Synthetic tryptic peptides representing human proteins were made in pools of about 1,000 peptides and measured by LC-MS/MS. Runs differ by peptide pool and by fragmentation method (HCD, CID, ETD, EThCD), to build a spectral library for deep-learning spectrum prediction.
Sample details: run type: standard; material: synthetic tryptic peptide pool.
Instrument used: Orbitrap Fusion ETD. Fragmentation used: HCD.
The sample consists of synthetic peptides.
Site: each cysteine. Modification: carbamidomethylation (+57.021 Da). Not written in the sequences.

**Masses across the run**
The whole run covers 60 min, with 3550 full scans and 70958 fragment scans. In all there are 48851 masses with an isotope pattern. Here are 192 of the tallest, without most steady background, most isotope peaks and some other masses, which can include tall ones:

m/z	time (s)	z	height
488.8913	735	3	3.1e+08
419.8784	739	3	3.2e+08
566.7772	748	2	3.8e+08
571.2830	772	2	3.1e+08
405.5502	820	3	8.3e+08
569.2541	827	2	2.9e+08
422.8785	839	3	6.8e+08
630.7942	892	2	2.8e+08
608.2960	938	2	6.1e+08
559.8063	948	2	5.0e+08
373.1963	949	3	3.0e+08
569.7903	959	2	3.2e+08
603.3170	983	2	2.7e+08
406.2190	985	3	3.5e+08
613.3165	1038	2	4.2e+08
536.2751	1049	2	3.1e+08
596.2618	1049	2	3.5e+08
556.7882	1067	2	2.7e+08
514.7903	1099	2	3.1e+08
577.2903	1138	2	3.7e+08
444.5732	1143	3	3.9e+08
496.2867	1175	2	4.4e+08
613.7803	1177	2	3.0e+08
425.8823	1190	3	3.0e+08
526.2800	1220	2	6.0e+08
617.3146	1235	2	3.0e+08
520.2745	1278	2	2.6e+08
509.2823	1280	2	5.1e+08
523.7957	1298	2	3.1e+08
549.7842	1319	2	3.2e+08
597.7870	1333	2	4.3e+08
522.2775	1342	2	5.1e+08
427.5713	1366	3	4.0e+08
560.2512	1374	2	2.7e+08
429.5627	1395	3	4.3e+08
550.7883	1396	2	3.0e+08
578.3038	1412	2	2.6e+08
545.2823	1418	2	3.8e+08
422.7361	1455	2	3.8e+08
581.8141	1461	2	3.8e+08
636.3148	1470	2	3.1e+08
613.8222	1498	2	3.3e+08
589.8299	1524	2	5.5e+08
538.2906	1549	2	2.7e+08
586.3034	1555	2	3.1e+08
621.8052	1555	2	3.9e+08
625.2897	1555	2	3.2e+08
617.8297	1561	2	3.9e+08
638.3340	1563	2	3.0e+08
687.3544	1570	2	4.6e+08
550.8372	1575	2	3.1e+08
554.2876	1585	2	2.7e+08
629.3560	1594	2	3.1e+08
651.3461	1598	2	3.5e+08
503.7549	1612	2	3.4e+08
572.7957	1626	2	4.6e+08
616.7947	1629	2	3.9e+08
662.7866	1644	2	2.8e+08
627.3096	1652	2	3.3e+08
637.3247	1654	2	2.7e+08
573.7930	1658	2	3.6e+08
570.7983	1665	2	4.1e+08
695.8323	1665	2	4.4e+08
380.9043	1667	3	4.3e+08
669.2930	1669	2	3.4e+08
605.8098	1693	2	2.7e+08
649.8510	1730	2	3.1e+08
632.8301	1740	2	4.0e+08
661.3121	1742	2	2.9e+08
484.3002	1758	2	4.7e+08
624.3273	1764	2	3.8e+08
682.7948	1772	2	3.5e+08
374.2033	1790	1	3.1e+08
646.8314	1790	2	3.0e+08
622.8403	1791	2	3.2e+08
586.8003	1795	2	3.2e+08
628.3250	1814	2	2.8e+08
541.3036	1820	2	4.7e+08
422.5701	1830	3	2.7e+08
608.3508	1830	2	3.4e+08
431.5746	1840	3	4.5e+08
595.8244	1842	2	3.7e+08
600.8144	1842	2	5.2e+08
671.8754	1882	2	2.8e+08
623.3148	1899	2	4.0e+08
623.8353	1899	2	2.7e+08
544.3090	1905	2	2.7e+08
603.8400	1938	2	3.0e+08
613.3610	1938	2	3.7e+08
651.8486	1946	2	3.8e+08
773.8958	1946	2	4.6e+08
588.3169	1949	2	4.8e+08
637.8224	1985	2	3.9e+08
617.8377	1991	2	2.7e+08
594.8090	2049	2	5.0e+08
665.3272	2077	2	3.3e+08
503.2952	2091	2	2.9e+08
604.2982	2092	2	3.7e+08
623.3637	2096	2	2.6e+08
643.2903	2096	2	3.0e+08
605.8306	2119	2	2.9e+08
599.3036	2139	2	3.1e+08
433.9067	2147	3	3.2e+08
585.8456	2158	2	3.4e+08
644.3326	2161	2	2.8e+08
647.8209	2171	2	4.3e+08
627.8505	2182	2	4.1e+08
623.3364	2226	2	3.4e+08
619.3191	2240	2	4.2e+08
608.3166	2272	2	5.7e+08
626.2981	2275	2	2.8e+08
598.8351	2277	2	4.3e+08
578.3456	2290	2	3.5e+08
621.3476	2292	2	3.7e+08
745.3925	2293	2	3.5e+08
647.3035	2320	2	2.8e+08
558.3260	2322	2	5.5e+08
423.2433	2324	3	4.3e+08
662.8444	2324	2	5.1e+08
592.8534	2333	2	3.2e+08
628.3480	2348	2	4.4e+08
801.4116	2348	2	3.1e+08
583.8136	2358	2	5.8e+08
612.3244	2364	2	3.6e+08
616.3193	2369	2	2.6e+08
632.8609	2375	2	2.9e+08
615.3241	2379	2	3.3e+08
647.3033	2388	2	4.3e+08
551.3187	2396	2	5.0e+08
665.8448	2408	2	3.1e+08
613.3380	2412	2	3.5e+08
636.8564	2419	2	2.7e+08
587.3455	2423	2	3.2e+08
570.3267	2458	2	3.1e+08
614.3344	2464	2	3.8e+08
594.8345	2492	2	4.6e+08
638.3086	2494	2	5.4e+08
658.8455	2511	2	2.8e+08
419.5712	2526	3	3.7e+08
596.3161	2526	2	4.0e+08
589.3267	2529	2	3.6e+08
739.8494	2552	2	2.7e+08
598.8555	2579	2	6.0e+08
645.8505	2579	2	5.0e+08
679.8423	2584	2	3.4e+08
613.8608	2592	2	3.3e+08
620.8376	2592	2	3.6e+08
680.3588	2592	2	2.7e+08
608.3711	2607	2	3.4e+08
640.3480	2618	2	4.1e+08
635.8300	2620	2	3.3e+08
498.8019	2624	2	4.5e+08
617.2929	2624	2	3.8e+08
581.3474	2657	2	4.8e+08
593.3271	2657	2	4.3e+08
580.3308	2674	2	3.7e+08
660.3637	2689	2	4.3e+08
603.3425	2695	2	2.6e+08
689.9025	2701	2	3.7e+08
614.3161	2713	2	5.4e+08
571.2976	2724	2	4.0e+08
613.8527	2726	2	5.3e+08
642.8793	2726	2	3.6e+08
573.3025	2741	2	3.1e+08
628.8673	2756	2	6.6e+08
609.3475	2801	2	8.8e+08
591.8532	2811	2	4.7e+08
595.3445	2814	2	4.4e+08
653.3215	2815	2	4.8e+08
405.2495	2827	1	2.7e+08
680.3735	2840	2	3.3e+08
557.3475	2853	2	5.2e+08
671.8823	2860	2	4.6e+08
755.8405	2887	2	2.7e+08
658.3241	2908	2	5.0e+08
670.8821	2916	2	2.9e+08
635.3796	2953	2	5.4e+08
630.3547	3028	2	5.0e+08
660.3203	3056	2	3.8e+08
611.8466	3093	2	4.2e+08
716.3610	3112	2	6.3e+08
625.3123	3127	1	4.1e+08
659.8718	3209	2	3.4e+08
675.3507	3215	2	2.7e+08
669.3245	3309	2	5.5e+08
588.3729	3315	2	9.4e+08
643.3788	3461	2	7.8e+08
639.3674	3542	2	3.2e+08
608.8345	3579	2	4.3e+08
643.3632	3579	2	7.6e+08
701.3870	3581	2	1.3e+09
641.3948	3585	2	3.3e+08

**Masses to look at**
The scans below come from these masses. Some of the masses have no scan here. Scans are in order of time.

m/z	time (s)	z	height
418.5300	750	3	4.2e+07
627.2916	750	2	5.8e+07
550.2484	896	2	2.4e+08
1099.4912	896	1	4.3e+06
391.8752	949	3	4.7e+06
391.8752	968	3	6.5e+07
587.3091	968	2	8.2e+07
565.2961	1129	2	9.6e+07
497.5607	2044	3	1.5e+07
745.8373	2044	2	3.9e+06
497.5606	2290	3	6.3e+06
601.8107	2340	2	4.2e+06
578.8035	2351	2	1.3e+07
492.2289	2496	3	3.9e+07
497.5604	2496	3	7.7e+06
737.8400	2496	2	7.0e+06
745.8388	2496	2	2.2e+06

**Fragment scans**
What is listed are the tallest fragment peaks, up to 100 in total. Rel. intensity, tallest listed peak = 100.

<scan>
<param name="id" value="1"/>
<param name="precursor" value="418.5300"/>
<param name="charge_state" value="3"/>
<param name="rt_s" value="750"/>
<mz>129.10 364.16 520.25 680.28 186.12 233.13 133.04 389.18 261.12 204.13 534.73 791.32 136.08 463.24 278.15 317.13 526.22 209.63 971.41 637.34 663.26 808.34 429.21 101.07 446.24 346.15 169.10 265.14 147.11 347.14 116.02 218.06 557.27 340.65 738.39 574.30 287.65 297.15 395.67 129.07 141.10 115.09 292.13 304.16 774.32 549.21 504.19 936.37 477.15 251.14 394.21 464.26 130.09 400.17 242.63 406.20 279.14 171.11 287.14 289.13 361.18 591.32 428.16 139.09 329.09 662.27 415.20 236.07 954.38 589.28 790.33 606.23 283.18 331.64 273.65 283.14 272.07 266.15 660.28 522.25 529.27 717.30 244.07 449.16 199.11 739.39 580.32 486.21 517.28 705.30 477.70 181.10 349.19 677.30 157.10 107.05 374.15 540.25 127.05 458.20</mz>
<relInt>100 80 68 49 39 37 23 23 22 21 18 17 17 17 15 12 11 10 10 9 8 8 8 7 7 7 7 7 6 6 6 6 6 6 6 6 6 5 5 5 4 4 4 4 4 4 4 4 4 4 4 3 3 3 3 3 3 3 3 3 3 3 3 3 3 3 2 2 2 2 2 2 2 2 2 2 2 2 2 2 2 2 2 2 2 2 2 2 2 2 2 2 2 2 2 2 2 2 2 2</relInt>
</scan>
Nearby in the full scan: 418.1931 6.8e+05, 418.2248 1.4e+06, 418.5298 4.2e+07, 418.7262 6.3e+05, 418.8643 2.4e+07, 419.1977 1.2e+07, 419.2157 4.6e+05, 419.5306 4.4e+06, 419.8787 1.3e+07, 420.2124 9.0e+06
What it could be: {"GKPYQCGVCGK": "almost certain, 99%"}
Marked peaks: y(1) = 147.11 | y(2) = 204.13 | y(3) = 364.16 | y(4) = 463.24 | y(5) = 520.25 | y(6) = 680.28 | y(6)^2 = 340.65 | y(7) = 808.34 | y(8) = 971.41 | y(8)^2 = 486.21 | y(9)^2 = 534.73 | b(2) = 186.12 | b(3) = 283.18 | b(4) = 446.24 | b(5) = 574.30 | b(5)^2 = 287.65 | y(1)-18 = 129.10 | y(1)-17 = 130.09 | y(3)-18 = 346.15 | y(3)-17 = 347.14 | y(6)-17 = 663.26 | y(8)-17 = 954.38 | y(8)-17^2 = 477.70 | y(9)-17^2 = 526.22 | b(2)-17 = 169.10 | b(3)-17 = 266.15 | b(4)-17 = 429.21 | b(5)-17 = 557.27 | b(5)-17^2 = 279.14 | b(6)-17 = 717.30 | b(7)-17 = 774.32 | int GV = 157.10 | int CG = 218.06 | int PY-28 = 233.13 | int PY = 261.12 | int YQ = 292.13 | int CGV = 317.13 | int GVCG = 374.15 | int PYQ = 389.18 | int CGVC = 477.15 | int KPYQ = 517.28 | int PYQC = 549.21 | int PYQCG = 606.23 | int PYQCGV = 705.30 | imm Q = 101.07 | imm C(cam) = 133.04 | imm Y = 136.08

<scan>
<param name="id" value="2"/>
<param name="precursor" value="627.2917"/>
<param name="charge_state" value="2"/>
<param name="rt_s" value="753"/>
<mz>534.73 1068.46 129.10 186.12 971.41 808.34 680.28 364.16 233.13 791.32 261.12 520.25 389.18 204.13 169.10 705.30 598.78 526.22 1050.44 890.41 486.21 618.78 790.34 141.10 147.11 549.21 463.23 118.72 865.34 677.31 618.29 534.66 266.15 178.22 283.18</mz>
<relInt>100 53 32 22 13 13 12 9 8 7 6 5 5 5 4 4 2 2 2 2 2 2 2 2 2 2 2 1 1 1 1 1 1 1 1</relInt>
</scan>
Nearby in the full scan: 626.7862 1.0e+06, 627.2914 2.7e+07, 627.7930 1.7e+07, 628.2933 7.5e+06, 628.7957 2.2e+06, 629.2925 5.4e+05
The same neutral mass as scan 1, at another charge and at about the same time. Shared peaks include scan 1's y(3), y(4), y(5), y(6), y(7), y(8), y(8)^2 and y(9)^2.
What it could be: {"GKPYQCGVCGK": "almost certain, 99%"}
Marked peaks: y(1) = 147.11 | y(2) = 204.13 | y(3) = 364.16 | y(4) = 463.23 | y(5) = 520.25 | y(6) = 680.28 | y(7) = 808.34 | y(8) = 971.41 | y(8)^2 = 486.21 | y(9) = 1068.46 | y(9)^2 = 534.73 | y(10)^2 = 598.78 | b(2) = 186.12 | b(3) = 283.18 | b(8) = 890.41 | y(1)-18 = 129.10 | y(7)-17 = 791.32 | y(9)-17^2 = 526.22 | b(2)-17 = 169.10 | b(3)-17 = 266.15 | parent-18^2 = 618.29 | parent-17^2 = 618.78 | int PY-28 = 233.13 | int PY = 261.12 | int PYQ = 389.18 | int PYQC = 549.21 | int PYQCGV = 705.30

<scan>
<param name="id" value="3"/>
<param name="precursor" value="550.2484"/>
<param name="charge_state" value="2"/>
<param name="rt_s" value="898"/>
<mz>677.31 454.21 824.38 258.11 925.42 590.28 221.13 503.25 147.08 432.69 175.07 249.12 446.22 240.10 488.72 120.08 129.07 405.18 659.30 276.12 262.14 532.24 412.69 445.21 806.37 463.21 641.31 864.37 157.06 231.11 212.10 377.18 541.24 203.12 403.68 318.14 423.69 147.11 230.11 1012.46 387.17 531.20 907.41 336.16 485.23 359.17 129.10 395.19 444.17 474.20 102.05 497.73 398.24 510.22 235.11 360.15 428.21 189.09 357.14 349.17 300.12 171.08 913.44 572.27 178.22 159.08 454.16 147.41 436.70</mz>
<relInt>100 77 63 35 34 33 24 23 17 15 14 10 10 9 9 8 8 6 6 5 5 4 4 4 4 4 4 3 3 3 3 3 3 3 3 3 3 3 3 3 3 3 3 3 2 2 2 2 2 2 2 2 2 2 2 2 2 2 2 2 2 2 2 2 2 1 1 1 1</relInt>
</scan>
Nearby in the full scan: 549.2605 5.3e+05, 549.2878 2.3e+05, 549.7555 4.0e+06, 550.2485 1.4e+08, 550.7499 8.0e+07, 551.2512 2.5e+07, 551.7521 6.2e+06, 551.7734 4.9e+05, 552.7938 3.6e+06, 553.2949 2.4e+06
What it could be: {"SSTFSSGPSDK": "almost certain, 99%"}
Marked peaks: y(1) = 147.11 | y(2) = 262.14 | y(3) = 349.17 | y(4) = 446.22 | y(5) = 503.25 | y(6) = 590.28 | y(7) = 677.31 | y(8) = 824.38 | y(8)^2 = 412.69 | y(9) = 925.42 | y(9)^2 = 463.21 | y(10) = 1012.46 | b(2) = 175.07 | b(3) = 276.12 | b(5) = 510.22 | y(1)-18 = 129.10 | y(4)-18 = 428.21 | y(5)-18 = 485.23 | y(6)-18 = 572.27 | y(7)-18 = 659.30 | y(8)-18 = 806.37 | y(8)-18^2 = 403.68 | y(9)-18 = 907.41 | y(9)-18^2 = 454.21 | y(10)-18^2 = 497.73 | b(2)-18 = 157.06 | b(3)-18 = 258.11 | b(4)-18 = 405.18 | a(2) = 147.08 | parent-18^2 = 541.24 | int ST-18 = 171.08 | int ST = 189.09 | int TF-28 = 221.13 | int TF-18 = 231.11 | int FS = 235.11 | int TF = 249.12 | int PSD = 300.12 | int STF-18 = 318.14 | int STF = 336.16 | int GPSD = 357.14 | imm F = 120.08

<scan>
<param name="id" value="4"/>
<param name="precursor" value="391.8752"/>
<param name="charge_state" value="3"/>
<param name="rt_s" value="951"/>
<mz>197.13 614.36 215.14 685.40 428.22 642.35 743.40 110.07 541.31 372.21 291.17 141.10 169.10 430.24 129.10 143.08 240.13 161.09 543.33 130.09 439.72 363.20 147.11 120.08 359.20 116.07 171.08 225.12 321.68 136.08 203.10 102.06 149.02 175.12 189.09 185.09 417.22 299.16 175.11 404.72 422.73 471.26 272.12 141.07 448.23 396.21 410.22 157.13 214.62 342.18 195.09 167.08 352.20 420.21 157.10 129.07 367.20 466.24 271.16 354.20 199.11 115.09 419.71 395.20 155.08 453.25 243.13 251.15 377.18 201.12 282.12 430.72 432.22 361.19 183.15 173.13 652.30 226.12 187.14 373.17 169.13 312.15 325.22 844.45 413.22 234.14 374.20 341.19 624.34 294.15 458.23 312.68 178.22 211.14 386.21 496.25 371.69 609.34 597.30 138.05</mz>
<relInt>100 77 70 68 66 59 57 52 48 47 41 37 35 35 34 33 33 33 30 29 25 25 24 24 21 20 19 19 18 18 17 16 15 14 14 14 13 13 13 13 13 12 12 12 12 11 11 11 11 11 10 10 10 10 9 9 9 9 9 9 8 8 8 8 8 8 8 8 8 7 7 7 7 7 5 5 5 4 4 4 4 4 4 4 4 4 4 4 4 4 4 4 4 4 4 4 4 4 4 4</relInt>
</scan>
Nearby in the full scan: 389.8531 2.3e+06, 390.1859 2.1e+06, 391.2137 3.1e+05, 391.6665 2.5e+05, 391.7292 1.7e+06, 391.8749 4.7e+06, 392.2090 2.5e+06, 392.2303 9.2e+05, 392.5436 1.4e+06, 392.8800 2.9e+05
What it could be: {"ELSTTTIHGSK": "almost certain, 99%"}
Marked peaks: y(1) = 147.11 | y(2) = 234.14 | y(3) = 291.17 | y(4) = 428.22 | y(4)^2 = 214.62 | y(5) = 541.31 | y(5)^2 = 271.16 | y(6) = 642.35 | y(6)^2 = 321.68 | y(7) = 743.40 | y(7)^2 = 372.21 | y(8) = 844.45 | y(8)^2 = 422.73 | y(9)^2 = 466.24 | b(2) = 243.13 | y(1)-18 = 129.10 | y(1)-17 = 130.09 | y(4)-18 = 410.22 | y(6)-18 = 624.34 | y(6)-18^2 = 312.68 | y(7)-18^2 = 363.20 | b(2)-18 = 225.12 | b(3)-18 = 312.15 | a(1) = 102.06 | a(2) = 215.14 | int HGS = 282.12 | int TIH = 352.20 | int IHGS = 395.20 | int TTIH = 453.25 | imm H = 110.07

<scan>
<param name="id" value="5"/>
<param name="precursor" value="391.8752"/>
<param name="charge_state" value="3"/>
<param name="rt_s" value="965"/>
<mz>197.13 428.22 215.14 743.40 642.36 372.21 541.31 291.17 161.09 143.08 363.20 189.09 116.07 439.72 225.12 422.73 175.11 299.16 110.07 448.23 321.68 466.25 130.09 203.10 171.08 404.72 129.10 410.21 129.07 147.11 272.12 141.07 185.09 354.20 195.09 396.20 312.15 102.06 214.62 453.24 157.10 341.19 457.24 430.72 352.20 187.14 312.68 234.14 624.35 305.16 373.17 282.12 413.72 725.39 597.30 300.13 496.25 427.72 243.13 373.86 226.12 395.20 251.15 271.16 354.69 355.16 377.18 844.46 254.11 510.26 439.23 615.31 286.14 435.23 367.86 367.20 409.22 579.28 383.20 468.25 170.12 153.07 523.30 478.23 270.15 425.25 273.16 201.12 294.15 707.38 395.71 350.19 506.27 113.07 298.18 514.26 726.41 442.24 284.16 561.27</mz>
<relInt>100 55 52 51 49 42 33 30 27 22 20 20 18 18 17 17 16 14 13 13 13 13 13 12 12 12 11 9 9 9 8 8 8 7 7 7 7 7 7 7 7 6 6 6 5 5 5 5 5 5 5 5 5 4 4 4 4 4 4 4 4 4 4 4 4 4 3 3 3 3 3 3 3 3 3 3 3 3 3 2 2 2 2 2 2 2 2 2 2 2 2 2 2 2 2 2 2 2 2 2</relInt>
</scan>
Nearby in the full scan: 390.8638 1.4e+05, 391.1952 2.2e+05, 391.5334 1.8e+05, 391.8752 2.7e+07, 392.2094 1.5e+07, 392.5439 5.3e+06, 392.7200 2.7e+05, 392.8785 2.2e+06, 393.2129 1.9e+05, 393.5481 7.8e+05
The same precursor as scan 4 and at about the same time. Shared peaks include that scan's y(5)^2, y(6), y(6)^2, y(7), y(7)^2, y(8), y(8)^2 and y(9)^2.
What it could be: {"ELSTTTIHGSK": "almost certain, 99%"}
Marked peaks: y(1) = 147.11 | y(2) = 234.14 | y(3) = 291.17 | y(4) = 428.22 | y(4)^2 = 214.62 | y(5) = 541.31 | y(5)^2 = 271.16 | y(6) = 642.36 | y(6)^2 = 321.68 | y(7) = 743.40 | y(7)^2 = 372.21 | y(8) = 844.46 | y(8)^2 = 422.73 | y(9)^2 = 466.25 | b(2) = 243.13 | b(10)^2 = 514.26 | y(1)-18 = 129.10 | y(1)-17 = 130.09 | y(3)-18 = 273.16 | y(4)-18 = 410.21 | y(5)-18 = 523.30 | y(6)-18 = 624.35 | y(6)-18^2 = 312.68 | y(7)-18 = 725.39 | y(7)-18^2 = 363.20 | y(8)-18^2 = 413.72 | y(9)-18^2 = 457.24 | b(2)-18 = 225.12 | b(3)-18 = 312.15 | a(1) = 102.06 | a(2) = 215.14 | int ST-28 = 161.09 | int ST-18 = 171.08 | int TT-28 = 175.11 | int TT-18 = 185.09 | int ST = 189.09 | int HG = 195.09 | int LS = 201.12 | int TT = 203.10 | int IH = 251.15 | int HGS = 282.12 | int TIH = 352.20 | int TIHG = 409.22 | int TTIH = 453.24 | imm H = 110.07 | y(7)-18+i = 726.41

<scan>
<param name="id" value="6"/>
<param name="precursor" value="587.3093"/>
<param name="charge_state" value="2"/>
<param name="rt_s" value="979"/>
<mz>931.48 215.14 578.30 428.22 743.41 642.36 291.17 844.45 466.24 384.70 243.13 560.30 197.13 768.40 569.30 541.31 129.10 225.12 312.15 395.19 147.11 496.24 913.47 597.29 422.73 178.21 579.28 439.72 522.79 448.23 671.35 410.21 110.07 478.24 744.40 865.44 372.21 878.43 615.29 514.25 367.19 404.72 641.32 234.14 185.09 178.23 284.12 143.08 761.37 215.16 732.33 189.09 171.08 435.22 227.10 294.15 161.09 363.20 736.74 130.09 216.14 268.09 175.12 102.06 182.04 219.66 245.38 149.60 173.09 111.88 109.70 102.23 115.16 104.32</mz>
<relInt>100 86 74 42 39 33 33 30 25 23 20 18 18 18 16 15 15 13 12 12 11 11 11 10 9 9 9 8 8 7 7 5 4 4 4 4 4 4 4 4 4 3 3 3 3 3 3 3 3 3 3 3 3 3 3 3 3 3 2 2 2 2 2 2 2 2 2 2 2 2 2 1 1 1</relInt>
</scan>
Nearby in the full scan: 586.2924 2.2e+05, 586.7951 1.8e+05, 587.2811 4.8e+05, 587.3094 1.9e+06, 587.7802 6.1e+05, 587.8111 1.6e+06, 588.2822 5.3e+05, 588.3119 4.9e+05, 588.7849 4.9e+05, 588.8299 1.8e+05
Same neutral mass as scan 4, at another charge and at about the same time. Recurring here: scan 4's y(4), y(5), y(6), y(7), y(7)^2, y(8), y(8)^2 and y(9)^2.
What it could be: {"ELSTTTIHGSK": "almost certain, 99%"}
Marked peaks: y(1) = 147.11 | y(2) = 234.14 | y(3) = 291.17 | y(4) = 428.22 | y(5) = 541.31 | y(6) = 642.36 | y(7) = 743.41 | y(7)^2 = 372.21 | y(8) = 844.45 | y(8)^2 = 422.73 | y(9) = 931.48 | y(9)^2 = 466.24 | y(10)^2 = 522.79 | b(2) = 243.13 | b(10)^2 = 514.25 | y(1)-18 = 129.10 | y(1)-17 = 130.09 | y(4)-18 = 410.21 | y(7)-18^2 = 363.20 | y(9)-18 = 913.47 | b(2)-18 = 225.12 | b(3)-18 = 312.15 | b(6)-18 = 615.29 | b(8)-18 = 865.44 | a(1) = 102.06 | a(2) = 215.14 | parent-18^2 = 578.30 | int ST-28 = 161.09 | int ST-18 = 171.08 | int ST = 189.09 | imm H = 110.07 | a(2)+i = 216.14 | y(7)+i = 744.40

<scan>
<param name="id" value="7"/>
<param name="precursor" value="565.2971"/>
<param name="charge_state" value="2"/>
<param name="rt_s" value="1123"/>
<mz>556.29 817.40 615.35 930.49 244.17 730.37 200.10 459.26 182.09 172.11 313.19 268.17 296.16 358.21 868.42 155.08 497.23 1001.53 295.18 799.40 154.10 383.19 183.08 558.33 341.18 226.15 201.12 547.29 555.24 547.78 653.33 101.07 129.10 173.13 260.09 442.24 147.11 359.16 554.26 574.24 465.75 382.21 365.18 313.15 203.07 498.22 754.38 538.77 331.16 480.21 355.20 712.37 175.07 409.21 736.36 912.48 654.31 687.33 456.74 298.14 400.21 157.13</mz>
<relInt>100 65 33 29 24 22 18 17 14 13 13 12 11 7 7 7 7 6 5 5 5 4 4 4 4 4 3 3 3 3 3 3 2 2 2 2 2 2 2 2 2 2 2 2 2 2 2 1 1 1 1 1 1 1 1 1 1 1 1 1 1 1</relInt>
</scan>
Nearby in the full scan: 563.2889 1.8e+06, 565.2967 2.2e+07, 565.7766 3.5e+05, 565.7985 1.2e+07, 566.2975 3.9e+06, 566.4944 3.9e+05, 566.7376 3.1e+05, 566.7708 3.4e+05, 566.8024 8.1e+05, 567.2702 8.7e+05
What it could be: {"QAISDGVTNPK": "almost certain, 99%"}
Marked peaks: y(1) = 147.11 | y(2) = 244.17 | y(3) = 358.21 | y(4) = 459.26 | y(5) = 558.33 | y(6) = 615.35 | y(7) = 730.37 | y(8) = 817.40 | y(8)^2 = 409.21 | y(9) = 930.49 | y(9)^2 = 465.75 | y(10) = 1001.53 | b(2) = 200.10 | b(3) = 313.19 | y(1)-18 = 129.10 | y(2)-18 = 226.15 | y(3)-17 = 341.18 | y(7)-18 = 712.37 | y(8)-18 = 799.40 | y(9)-18 = 912.48 | y(9)-18^2 = 456.74 | b(2)-18 = 182.09 | b(2)-17 = 183.08 | b(3)-18 = 295.18 | b(3)-17 = 296.16 | b(4)-18 = 382.21 | b(4)-17 = 383.19 | b(5)-18 = 497.23 | b(5)-17 = 498.22 | b(6)-18 = 554.26 | b(6)-17 = 555.24 | b(7)-18 = 653.33 | b(7)-17 = 654.31 | b(8)-18 = 754.38 | b(9)-18 = 868.42 | a(1) = 101.07 | a(2) = 172.11 | parent-18^2 = 556.29 | int IS-28 = 173.13 | int SD-28 = 175.07 | int IS = 201.12 | int SD = 203.07 | int SDG = 260.09 | int TNP = 313.15 | int SDGV = 359.16

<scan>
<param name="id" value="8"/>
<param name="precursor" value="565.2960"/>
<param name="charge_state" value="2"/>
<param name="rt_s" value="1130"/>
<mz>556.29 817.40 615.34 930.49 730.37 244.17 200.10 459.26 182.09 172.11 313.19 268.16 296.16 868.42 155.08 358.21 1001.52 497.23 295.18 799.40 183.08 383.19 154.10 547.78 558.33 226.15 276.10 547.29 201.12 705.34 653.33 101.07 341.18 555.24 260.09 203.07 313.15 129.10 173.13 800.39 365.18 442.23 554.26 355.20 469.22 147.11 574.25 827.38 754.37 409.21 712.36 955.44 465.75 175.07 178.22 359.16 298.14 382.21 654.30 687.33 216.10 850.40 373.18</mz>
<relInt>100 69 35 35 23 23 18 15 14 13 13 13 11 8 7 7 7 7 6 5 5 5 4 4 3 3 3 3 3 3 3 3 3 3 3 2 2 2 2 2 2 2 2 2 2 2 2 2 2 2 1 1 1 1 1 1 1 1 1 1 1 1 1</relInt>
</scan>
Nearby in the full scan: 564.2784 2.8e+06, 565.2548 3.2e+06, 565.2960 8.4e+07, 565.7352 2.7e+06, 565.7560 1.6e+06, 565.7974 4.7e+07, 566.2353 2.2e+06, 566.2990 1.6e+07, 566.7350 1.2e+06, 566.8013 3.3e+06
The same precursor as scan 7 and at about the same time. Shared peaks include scan 7's y(5), y(6), y(7), y(8), y(8)^2, y(9), y(9)^2 and y(10).
What it could be: {"QAISDGVTNPK": "almost certain, 99%"}
Marked peaks: y(1) = 147.11 | y(2) = 244.17 | y(3) = 358.21 | y(4) = 459.26 | y(5) = 558.33 | y(6) = 615.34 | y(7) = 730.37 | y(8) = 817.40 | y(8)^2 = 409.21 | y(9) = 930.49 | y(9)^2 = 465.75 | y(10) = 1001.52 | b(2) = 200.10 | b(3) = 313.19 | y(1)-18 = 129.10 | y(2)-18 = 226.15 | y(3)-17 = 341.18 | y(4)-17 = 442.23 | y(7)-18 = 712.36 | y(8)-18 = 799.40 | b(2)-18 = 182.09 | b(2)-17 = 183.08 | b(3)-18 = 295.18 | b(3)-17 = 296.16 | b(4)-18 = 382.21 | b(4)-17 = 383.19 | b(5)-18 = 497.23 | b(6)-18 = 554.26 | b(6)-17 = 555.24 | b(7)-18 = 653.33 | b(7)-17 = 654.30 | b(8)-18 = 754.37 | b(9)-18 = 868.42 | a(1) = 101.07 | a(2) = 172.11 | parent-18^2 = 556.29 | int IS-28 = 173.13 | int SD-28 = 175.07 | int IS = 201.12 | int SD = 203.07 | int TN = 216.10 | int SDG = 260.09 | int TNP = 313.15 | int SDGV = 359.16 | int ISDG = 373.18 | y(8)-18+i = 800.39

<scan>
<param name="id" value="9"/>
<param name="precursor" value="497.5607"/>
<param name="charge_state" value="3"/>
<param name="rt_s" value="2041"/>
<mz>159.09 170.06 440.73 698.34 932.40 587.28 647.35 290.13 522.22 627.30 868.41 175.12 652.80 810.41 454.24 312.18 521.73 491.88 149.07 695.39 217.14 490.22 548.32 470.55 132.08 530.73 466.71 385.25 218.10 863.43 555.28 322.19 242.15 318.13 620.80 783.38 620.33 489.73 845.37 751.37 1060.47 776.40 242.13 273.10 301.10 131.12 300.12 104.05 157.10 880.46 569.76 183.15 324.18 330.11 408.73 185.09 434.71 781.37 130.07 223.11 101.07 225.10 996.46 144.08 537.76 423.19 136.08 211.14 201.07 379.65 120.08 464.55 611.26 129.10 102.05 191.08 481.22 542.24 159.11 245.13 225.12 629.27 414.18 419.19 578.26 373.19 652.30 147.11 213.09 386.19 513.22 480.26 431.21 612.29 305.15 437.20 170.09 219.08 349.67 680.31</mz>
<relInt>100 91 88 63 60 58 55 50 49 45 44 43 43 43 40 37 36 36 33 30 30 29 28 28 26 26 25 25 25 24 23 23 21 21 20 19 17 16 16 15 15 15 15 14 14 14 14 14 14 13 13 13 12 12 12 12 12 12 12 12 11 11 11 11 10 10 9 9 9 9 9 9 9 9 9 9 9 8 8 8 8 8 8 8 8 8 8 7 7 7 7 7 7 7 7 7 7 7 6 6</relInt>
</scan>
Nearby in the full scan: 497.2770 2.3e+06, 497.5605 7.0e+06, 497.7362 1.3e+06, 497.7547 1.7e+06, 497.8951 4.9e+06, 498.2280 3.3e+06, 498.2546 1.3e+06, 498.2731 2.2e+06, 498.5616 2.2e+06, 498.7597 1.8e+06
What it could be: {"WMLQSM[Oxidation]AEWHR": "almost certain, 99%"}
Marked peaks: y(1) = 175.12 | y(2) = 312.18 | y(4) = 627.30 | y(5) = 698.34 | y(5)^2 = 349.67 | y(6) = 845.37 | y(6)^2 = 423.19 | y(7) = 932.40 | y(7)^2 = 466.71 | y(8) = 1060.47 | y(8)^2 = 530.73 | y(9)^2 = 587.28 | y(10)^2 = 652.80 | b(2) = 318.13 | b(3) = 431.21 | y(4)-18^2 = 305.15 | y(6)-64 = 781.37 | y(6)-18^2 = 414.18 | y(7)-64 = 868.41 | y(7)-64^2 = 434.71 | y(8)-64 = 996.46 | y(8)-18^2 = 521.73 | y(8)-17^2 = 522.22 | y(9)-64^2 = 555.28 | y(10)-64^2 = 620.80 | b(2)-18 = 300.12 | b(4)-17 = 542.24 | b(5)-17 = 629.27 | a(2) = 290.13 | parent-17^3 = 491.88 | int MLQ = 373.19 | imm Q = 101.07 | imm E = 102.05 | imm M = 104.05 | imm W = 159.09

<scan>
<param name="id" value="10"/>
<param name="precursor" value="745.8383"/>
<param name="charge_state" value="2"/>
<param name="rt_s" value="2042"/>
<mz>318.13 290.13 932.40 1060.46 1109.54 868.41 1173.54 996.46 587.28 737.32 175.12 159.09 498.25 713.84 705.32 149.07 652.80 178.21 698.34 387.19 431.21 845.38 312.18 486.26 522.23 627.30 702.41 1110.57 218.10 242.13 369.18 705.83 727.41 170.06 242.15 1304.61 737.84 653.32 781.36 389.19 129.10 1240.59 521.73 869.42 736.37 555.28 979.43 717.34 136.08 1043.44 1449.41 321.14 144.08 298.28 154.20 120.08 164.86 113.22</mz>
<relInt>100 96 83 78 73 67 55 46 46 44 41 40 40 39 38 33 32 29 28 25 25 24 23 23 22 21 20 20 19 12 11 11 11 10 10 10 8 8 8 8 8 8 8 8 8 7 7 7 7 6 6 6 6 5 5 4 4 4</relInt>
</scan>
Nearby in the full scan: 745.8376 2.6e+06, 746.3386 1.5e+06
The same neutral mass as scan 9, in a different charge state and at about the same time. Shared peaks include scan 9's y(2), y(4), y(5), y(6), y(7), y(8), y(9)^2 and y(10)^2.
What it could be: {"WMLQSM[Oxidation]AEWHR": "almost certain, 99%"}
Marked peaks: y(1) = 175.12 | y(2) = 312.18 | y(3) = 498.25 | y(4) = 627.30 | y(5) = 698.34 | y(6) = 845.38 | y(7) = 932.40 | y(8) = 1060.46 | y(9) = 1173.54 | y(9)^2 = 587.28 | y(10)^2 = 652.80 | b(2) = 318.13 | b(3) = 431.21 | y(6)-64 = 781.36 | y(7)-64 = 868.41 | y(8)-64 = 996.46 | y(8)-17 = 1043.44 | y(8)-18^2 = 521.73 | y(9)-64 = 1109.54 | y(9)-64^2 = 555.28 | y(10)-64 = 1240.59 | a(2) = 290.13 | parent-64^2 = 713.84 | parent-17^2 = 737.32 | int LQ = 242.15 | imm W = 159.09 | y(7)-64+i = 869.42

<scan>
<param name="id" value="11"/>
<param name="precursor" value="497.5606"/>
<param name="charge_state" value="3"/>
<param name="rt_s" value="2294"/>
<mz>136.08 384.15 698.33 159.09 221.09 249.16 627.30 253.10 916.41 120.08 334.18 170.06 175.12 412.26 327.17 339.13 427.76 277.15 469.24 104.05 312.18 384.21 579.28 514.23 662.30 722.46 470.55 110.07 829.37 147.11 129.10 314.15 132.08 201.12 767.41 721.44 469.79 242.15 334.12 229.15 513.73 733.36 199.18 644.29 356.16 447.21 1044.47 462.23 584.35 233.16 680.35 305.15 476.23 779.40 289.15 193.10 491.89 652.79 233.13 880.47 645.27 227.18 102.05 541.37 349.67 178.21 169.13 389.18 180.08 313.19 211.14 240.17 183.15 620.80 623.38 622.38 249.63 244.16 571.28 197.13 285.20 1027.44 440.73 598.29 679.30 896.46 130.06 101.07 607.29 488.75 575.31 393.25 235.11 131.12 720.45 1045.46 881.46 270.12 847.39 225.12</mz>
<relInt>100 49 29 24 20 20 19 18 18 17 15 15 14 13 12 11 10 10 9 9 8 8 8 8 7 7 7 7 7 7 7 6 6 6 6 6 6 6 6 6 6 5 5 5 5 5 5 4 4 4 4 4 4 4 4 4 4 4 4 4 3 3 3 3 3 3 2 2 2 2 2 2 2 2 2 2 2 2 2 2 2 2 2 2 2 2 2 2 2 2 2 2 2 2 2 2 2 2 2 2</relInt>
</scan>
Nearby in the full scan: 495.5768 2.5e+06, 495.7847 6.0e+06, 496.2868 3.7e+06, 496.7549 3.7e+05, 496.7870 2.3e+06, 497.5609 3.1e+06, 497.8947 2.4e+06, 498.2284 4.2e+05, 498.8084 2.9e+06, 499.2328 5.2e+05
The same precursor as scan 9, but 4 min later. A modification may sit on another residue here, which would move the fragments between the two sites. Shared peaks include scan 9's y(1), y(2), y(4), y(5), y(5)^2 and y(10)^2.
What it could be: {"WM[Oxidation]LQSMAEWHR": "almost certain, 99%"}
Marked peaks: y(1) = 175.12 | y(2) = 312.18 | y(3)^2 = 249.63 | y(4) = 627.30 | y(4)^2 = 314.15 | y(5) = 698.33 | y(5)^2 = 349.67 | y(6) = 829.37 | y(7) = 916.41 | y(8) = 1044.47 | y(9)^2 = 579.28 | y(10)^2 = 652.79 | b(2) = 334.12 | b(3) = 447.21 | b(5) = 662.30 | y(4)-18^2 = 305.15 | y(8)-17 = 1027.44 | y(8)-18^2 = 513.73 | y(8)-17^2 = 514.23 | y(10)-64^2 = 620.80 | b(2)-64 = 270.12 | b(5)-64 = 598.29 | b(5)-18 = 644.29 | b(5)-17 = 645.27 | parent-64^3 = 476.23 | parent-17^3 = 491.89 | int M[Oxidation]LQ = 389.18 | imm Q = 101.07 | imm E = 102.05 | imm M = 104.05 | imm H = 110.07 | imm W = 159.09 | y(8)+i = 1045.46

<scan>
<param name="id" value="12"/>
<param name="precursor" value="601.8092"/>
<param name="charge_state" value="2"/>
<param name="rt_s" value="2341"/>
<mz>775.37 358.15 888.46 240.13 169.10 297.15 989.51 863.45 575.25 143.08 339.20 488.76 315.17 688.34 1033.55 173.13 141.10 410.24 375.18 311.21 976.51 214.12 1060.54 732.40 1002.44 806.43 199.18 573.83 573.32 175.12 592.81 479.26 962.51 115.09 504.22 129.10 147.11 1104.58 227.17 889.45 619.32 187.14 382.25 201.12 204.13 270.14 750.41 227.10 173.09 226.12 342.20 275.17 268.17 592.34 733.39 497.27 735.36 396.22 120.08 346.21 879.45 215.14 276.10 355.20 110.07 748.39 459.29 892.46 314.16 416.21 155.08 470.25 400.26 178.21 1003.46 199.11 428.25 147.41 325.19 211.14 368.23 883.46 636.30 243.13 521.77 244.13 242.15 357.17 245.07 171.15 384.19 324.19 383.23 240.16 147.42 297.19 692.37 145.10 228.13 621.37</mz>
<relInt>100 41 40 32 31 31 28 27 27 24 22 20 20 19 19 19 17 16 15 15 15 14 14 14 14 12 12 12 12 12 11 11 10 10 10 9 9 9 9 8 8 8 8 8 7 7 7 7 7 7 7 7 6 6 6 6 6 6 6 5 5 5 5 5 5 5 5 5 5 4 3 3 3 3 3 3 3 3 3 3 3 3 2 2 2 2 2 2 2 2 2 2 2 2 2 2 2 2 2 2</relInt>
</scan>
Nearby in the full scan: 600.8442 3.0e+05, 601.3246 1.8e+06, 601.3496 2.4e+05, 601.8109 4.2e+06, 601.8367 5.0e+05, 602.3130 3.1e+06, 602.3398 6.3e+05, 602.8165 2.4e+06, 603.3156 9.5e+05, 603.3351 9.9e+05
What it could be: no peptide assigned

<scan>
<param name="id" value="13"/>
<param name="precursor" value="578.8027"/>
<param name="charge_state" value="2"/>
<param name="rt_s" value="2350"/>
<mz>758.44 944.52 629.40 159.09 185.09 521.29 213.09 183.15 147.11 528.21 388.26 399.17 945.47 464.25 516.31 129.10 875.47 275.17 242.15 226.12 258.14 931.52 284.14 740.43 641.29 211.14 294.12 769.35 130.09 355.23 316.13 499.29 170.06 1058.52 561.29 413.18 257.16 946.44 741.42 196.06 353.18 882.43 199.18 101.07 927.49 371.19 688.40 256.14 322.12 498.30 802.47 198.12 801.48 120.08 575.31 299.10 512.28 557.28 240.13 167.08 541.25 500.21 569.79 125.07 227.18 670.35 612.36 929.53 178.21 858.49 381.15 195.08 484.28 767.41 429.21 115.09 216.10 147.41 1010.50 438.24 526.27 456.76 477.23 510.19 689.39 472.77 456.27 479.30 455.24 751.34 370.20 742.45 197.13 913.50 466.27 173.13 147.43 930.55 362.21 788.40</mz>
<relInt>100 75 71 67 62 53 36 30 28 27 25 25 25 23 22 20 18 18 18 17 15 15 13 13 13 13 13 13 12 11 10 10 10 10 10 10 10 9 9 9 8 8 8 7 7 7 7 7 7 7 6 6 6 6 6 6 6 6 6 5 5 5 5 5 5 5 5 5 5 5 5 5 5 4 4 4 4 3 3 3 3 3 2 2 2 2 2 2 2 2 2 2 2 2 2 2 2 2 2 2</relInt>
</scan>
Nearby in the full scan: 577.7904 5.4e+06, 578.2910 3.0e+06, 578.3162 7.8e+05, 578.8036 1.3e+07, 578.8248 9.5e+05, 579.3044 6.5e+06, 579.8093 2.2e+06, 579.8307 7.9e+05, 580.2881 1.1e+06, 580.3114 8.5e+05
What it could be: {"DPWELQLQK": "almost certain, 99%"}
Marked peaks: y(1) = 147.11 | y(2) = 275.17 | y(3) = 388.26 | y(4) = 516.31 | y(5) = 629.40 | y(6) = 758.44 | y(7) = 944.52 | y(7)^2 = 472.77 | y(8)^2 = 521.29 | b(2) = 213.09 | b(3) = 399.17 | b(4) = 528.21 | b(5) = 641.29 | b(6) = 769.35 | b(7) = 882.43 | b(8) = 1010.50 | y(1)-18 = 129.10 | y(1)-17 = 130.09 | y(2)-18 = 257.16 | y(2)-17 = 258.14 | y(4)-18 = 498.30 | y(4)-17 = 499.29 | y(6)-18 = 740.43 | y(6)-17 = 741.42 | y(7)-17 = 927.49 | y(7)-17^2 = 464.25 | y(8)-18^2 = 512.28 | b(2)-18 = 195.08 | b(3)-18 = 381.15 | b(4)-18 = 510.19 | b(6)-18 = 751.34 | a(2) = 185.09 | a(4) = 500.21 | parent-18^2 = 569.79 | int LQ = 242.15 | int PW-28 = 256.14 | int PW = 284.14 | int WE = 316.13 | int ELQ-18 = 353.18 | int LQL = 355.23 | int QLQ = 370.20 | int ELQ = 371.19 | int PWE = 413.18 | int WEL = 429.21 | int ELQL = 484.28 | int PWEL = 526.27 | int WELQ = 557.28 | int PWELQL = 767.41 | imm Q = 101.07 | imm W = 159.09

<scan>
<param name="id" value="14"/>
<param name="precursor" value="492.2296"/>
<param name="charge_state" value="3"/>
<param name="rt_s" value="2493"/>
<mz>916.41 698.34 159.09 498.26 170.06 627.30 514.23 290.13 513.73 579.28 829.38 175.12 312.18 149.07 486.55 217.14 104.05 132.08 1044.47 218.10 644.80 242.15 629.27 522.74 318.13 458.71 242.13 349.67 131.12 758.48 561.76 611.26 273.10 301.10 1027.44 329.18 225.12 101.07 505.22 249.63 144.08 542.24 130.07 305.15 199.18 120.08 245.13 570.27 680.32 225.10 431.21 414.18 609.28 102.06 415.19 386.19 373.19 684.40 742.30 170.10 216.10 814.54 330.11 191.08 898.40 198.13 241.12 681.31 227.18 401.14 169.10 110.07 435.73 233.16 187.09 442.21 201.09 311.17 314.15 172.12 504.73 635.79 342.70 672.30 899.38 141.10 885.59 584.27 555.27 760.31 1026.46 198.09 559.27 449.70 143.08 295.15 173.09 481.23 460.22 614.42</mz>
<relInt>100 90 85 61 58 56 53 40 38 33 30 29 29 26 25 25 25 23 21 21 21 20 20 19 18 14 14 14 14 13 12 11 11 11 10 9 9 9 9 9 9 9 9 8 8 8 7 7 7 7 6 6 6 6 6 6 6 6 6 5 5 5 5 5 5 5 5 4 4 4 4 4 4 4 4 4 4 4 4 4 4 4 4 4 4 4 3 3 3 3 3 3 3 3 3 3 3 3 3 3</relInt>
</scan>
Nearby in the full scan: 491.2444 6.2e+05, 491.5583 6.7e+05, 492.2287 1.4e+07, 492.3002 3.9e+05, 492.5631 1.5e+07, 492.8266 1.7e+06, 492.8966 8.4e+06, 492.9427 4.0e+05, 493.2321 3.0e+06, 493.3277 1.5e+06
Compared with scan 11, this peptide measures about 15.99 Da lighter. The peaks in common include that scan's y(4), y(4)^2, y(5), y(5)^2, y(6), y(7), y(8) and y(9)^2. Shifted by that mass, divided by the ion's charge: that scan's b(2) to 318.13, b(3) to 431.21, y(10)^2 to 644.80.
What it could be: {"WMLQSMAEWHR": "almost certain, 99%"}
Marked peaks: y(1) = 175.12 | y(2) = 312.18 | y(3) = 498.26 | y(3)^2 = 249.63 | y(4) = 627.30 | y(4)^2 = 314.15 | y(5) = 698.34 | y(5)^2 = 349.67 | y(6) = 829.38 | y(6)^2 = 415.19 | y(7) = 916.41 | y(7)^2 = 458.71 | y(8) = 1044.47 | y(8)^2 = 522.74 | y(9)^2 = 579.28 | y(10)^2 = 644.80 | b(2) = 318.13 | b(3) = 431.21 | b(4) = 559.27 | y(2)-17 = 295.15 | y(3)-17 = 481.23 | y(3)-17^2 = 241.12 | y(4)-18 = 609.28 | y(4)-18^2 = 305.15 | y(5)-18 = 680.32 | y(5)-17 = 681.31 | y(7)-18 = 898.40 | y(7)-17 = 899.38 | y(7)-18^2 = 449.70 | y(8)-18 = 1026.46 | y(8)-17 = 1027.44 | y(8)-18^2 = 513.73 | y(8)-17^2 = 514.23 | y(9)-18^2 = 570.27 | y(10)-18^2 = 635.79 | b(4)-17 = 542.24 | b(5)-17 = 629.27 | b(6)-17 = 760.31 | a(2) = 290.13 | parent-17^3 = 486.55 | int AE-28 = 173.09 | int QS-18 = 198.09 | int AE = 201.09 | int QS = 216.10 | int ML-28 = 217.14 | int LQ = 242.15 | int ML = 245.13 | int LQS-18 = 311.17 | int LQS = 329.18 | int MLQ = 373.19 | int MLQS = 460.22 | imm Q = 101.07 | imm E = 102.06 | imm M = 104.05 | imm H = 110.07 | imm W = 159.09

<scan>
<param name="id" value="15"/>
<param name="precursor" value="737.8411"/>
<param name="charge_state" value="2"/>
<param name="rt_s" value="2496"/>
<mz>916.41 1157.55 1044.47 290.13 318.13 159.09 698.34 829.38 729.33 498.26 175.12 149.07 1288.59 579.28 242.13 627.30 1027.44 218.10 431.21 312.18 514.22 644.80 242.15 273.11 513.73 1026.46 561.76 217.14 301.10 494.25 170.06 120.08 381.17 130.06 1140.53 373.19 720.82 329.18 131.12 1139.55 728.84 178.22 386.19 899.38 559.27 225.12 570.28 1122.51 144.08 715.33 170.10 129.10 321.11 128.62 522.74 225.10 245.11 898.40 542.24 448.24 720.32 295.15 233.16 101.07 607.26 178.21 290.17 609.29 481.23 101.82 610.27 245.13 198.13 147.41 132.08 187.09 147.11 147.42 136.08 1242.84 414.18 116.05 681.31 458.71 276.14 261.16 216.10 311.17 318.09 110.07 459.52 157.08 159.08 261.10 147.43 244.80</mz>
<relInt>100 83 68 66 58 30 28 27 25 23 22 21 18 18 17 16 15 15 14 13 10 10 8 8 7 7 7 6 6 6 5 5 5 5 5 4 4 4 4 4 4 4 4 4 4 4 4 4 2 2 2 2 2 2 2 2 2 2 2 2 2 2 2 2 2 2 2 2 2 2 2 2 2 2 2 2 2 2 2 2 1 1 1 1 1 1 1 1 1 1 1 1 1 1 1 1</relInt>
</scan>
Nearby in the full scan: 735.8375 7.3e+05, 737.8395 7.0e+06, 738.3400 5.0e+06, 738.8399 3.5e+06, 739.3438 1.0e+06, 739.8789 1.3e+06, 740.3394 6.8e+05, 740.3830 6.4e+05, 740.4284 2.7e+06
The same neutral mass as scan 14, at another charge and at about the same time. The peaks in common include that scan's y(5), y(6), y(7), y(7)^2, y(8), y(8)^2, y(9)^2 and y(10)^2.
What it could be: {"WMLQSMAEWHR": "almost certain, 99%"}
Marked peaks: y(1) = 175.12 | y(2) = 312.18 | y(3) = 498.26 | y(4) = 627.30 | y(5) = 698.34 | y(6) = 829.38 | y(7) = 916.41 | y(7)^2 = 458.71 | y(8) = 1044.47 | y(8)^2 = 522.74 | y(9) = 1157.55 | y(9)^2 = 579.28 | y(10) = 1288.59 | y(10)^2 = 644.80 | b(2) = 318.13 | b(3) = 431.21 | b(4) = 559.27 | y(2)-17 = 295.15 | y(3)-17 = 481.23 | y(4)-18 = 609.29 | y(4)-17 = 610.27 | y(5)-17 = 681.31 | y(7)-18 = 898.40 | y(7)-17 = 899.38 | y(8)-18 = 1026.46 | y(8)-17 = 1027.44 | y(8)-18^2 = 513.73 | y(8)-17^2 = 514.22 | y(9)-18 = 1139.55 | y(9)-17 = 1140.53 | y(9)-18^2 = 570.28 | b(4)-17 = 542.24 | a(2) = 290.13 | parent-17^2 = 729.33 | int QS = 216.10 | int ML-28 = 217.14 | int LQ = 242.15 | int ML = 245.13 | int LQS-18 = 311.17 | int LQS = 329.18 | int MLQ = 373.19 | imm Q = 101.07 | imm H = 110.07 | imm W = 159.09

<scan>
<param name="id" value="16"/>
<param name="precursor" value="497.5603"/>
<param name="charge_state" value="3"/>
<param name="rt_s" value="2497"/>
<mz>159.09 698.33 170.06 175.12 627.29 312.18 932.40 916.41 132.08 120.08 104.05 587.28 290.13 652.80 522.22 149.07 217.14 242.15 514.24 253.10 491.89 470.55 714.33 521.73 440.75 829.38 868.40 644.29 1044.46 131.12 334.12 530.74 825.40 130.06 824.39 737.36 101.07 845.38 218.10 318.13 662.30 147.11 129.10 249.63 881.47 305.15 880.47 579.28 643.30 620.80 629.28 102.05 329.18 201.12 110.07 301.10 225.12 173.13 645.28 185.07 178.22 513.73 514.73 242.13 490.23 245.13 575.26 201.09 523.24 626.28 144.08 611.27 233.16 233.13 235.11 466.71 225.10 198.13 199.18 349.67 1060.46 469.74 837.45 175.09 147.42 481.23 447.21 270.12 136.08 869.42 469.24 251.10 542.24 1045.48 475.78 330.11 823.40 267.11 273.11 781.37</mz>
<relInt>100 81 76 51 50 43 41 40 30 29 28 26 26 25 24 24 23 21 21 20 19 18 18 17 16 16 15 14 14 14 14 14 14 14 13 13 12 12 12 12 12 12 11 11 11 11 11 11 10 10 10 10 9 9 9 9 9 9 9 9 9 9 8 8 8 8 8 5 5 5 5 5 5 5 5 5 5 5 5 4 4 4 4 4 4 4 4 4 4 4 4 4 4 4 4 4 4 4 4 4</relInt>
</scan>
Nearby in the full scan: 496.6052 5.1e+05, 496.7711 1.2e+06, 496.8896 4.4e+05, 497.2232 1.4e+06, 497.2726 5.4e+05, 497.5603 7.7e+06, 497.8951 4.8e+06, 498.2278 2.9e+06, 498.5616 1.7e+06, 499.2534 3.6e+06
The same precursor as scan 11, but 3 min later. A modification may sit on another residue here, which would move the fragments between the two sites. Shared peaks include scan 11's y(1), y(2), y(3)^2, y(4), y(5), y(5)^2 and y(10)^2.
What it could be: {"WMLQSM[Oxidation]AEWHR": "highly likely, 95%"}
Marked peaks: y(1) = 175.12 | y(2) = 312.18 | y(3)^2 = 249.63 | y(4) = 627.29 | y(5) = 698.33 | y(5)^2 = 349.67 | y(6) = 845.38 | y(7) = 932.40 | y(7)^2 = 466.71 | y(8) = 1060.46 | y(8)^2 = 530.74 | y(9)^2 = 587.28 | y(10)^2 = 652.80 | b(2) = 318.13 | y(3)-17 = 481.23 | y(4)-18^2 = 305.15 | y(6)-64 = 781.37 | y(7)-64 = 868.40 | y(8)-18^2 = 521.73 | y(8)-17^2 = 522.22 | y(10)-64^2 = 620.80 | y(10)-17^2 = 644.29 | b(4)-17 = 542.24 | b(5)-17 = 629.28 | a(2) = 290.13 | parent-17^3 = 491.89 | int AE = 201.09 | int ML-28 = 217.14 | int LQ = 242.15 | int ML = 245.13 | int LQS = 329.18 | imm Q = 101.07 | imm E = 102.05 | imm M = 104.05 | imm H = 110.07 | imm W = 159.09 | y(7)-64+i = 869.42

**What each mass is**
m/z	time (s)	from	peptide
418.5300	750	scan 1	GKPYQCGVCGK
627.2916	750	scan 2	GKPYQCGVCGK
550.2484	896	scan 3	SSTFSSGPSDK
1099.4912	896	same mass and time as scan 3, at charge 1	SSTFSSGPSDK
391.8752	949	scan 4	ELSTTTIHGSK
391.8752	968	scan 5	ELSTTTIHGSK
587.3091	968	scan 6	ELSTTTIHGSK
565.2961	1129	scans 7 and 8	QAISDGVTNPK
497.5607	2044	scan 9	WMLQSM[Oxidation]AEWHR
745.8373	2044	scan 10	WMLQSM[Oxidation]AEWHR
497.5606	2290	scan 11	WM[Oxidation]LQSMAEWHR
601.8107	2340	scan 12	unassigned
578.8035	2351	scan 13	DPWELQLQK
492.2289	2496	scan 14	WMLQSMAEWHR
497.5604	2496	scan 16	WMLQSM[Oxidation]AEWHR
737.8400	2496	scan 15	WMLQSMAEWHR
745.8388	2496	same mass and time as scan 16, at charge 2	WMLQSM[Oxidation]AEWHR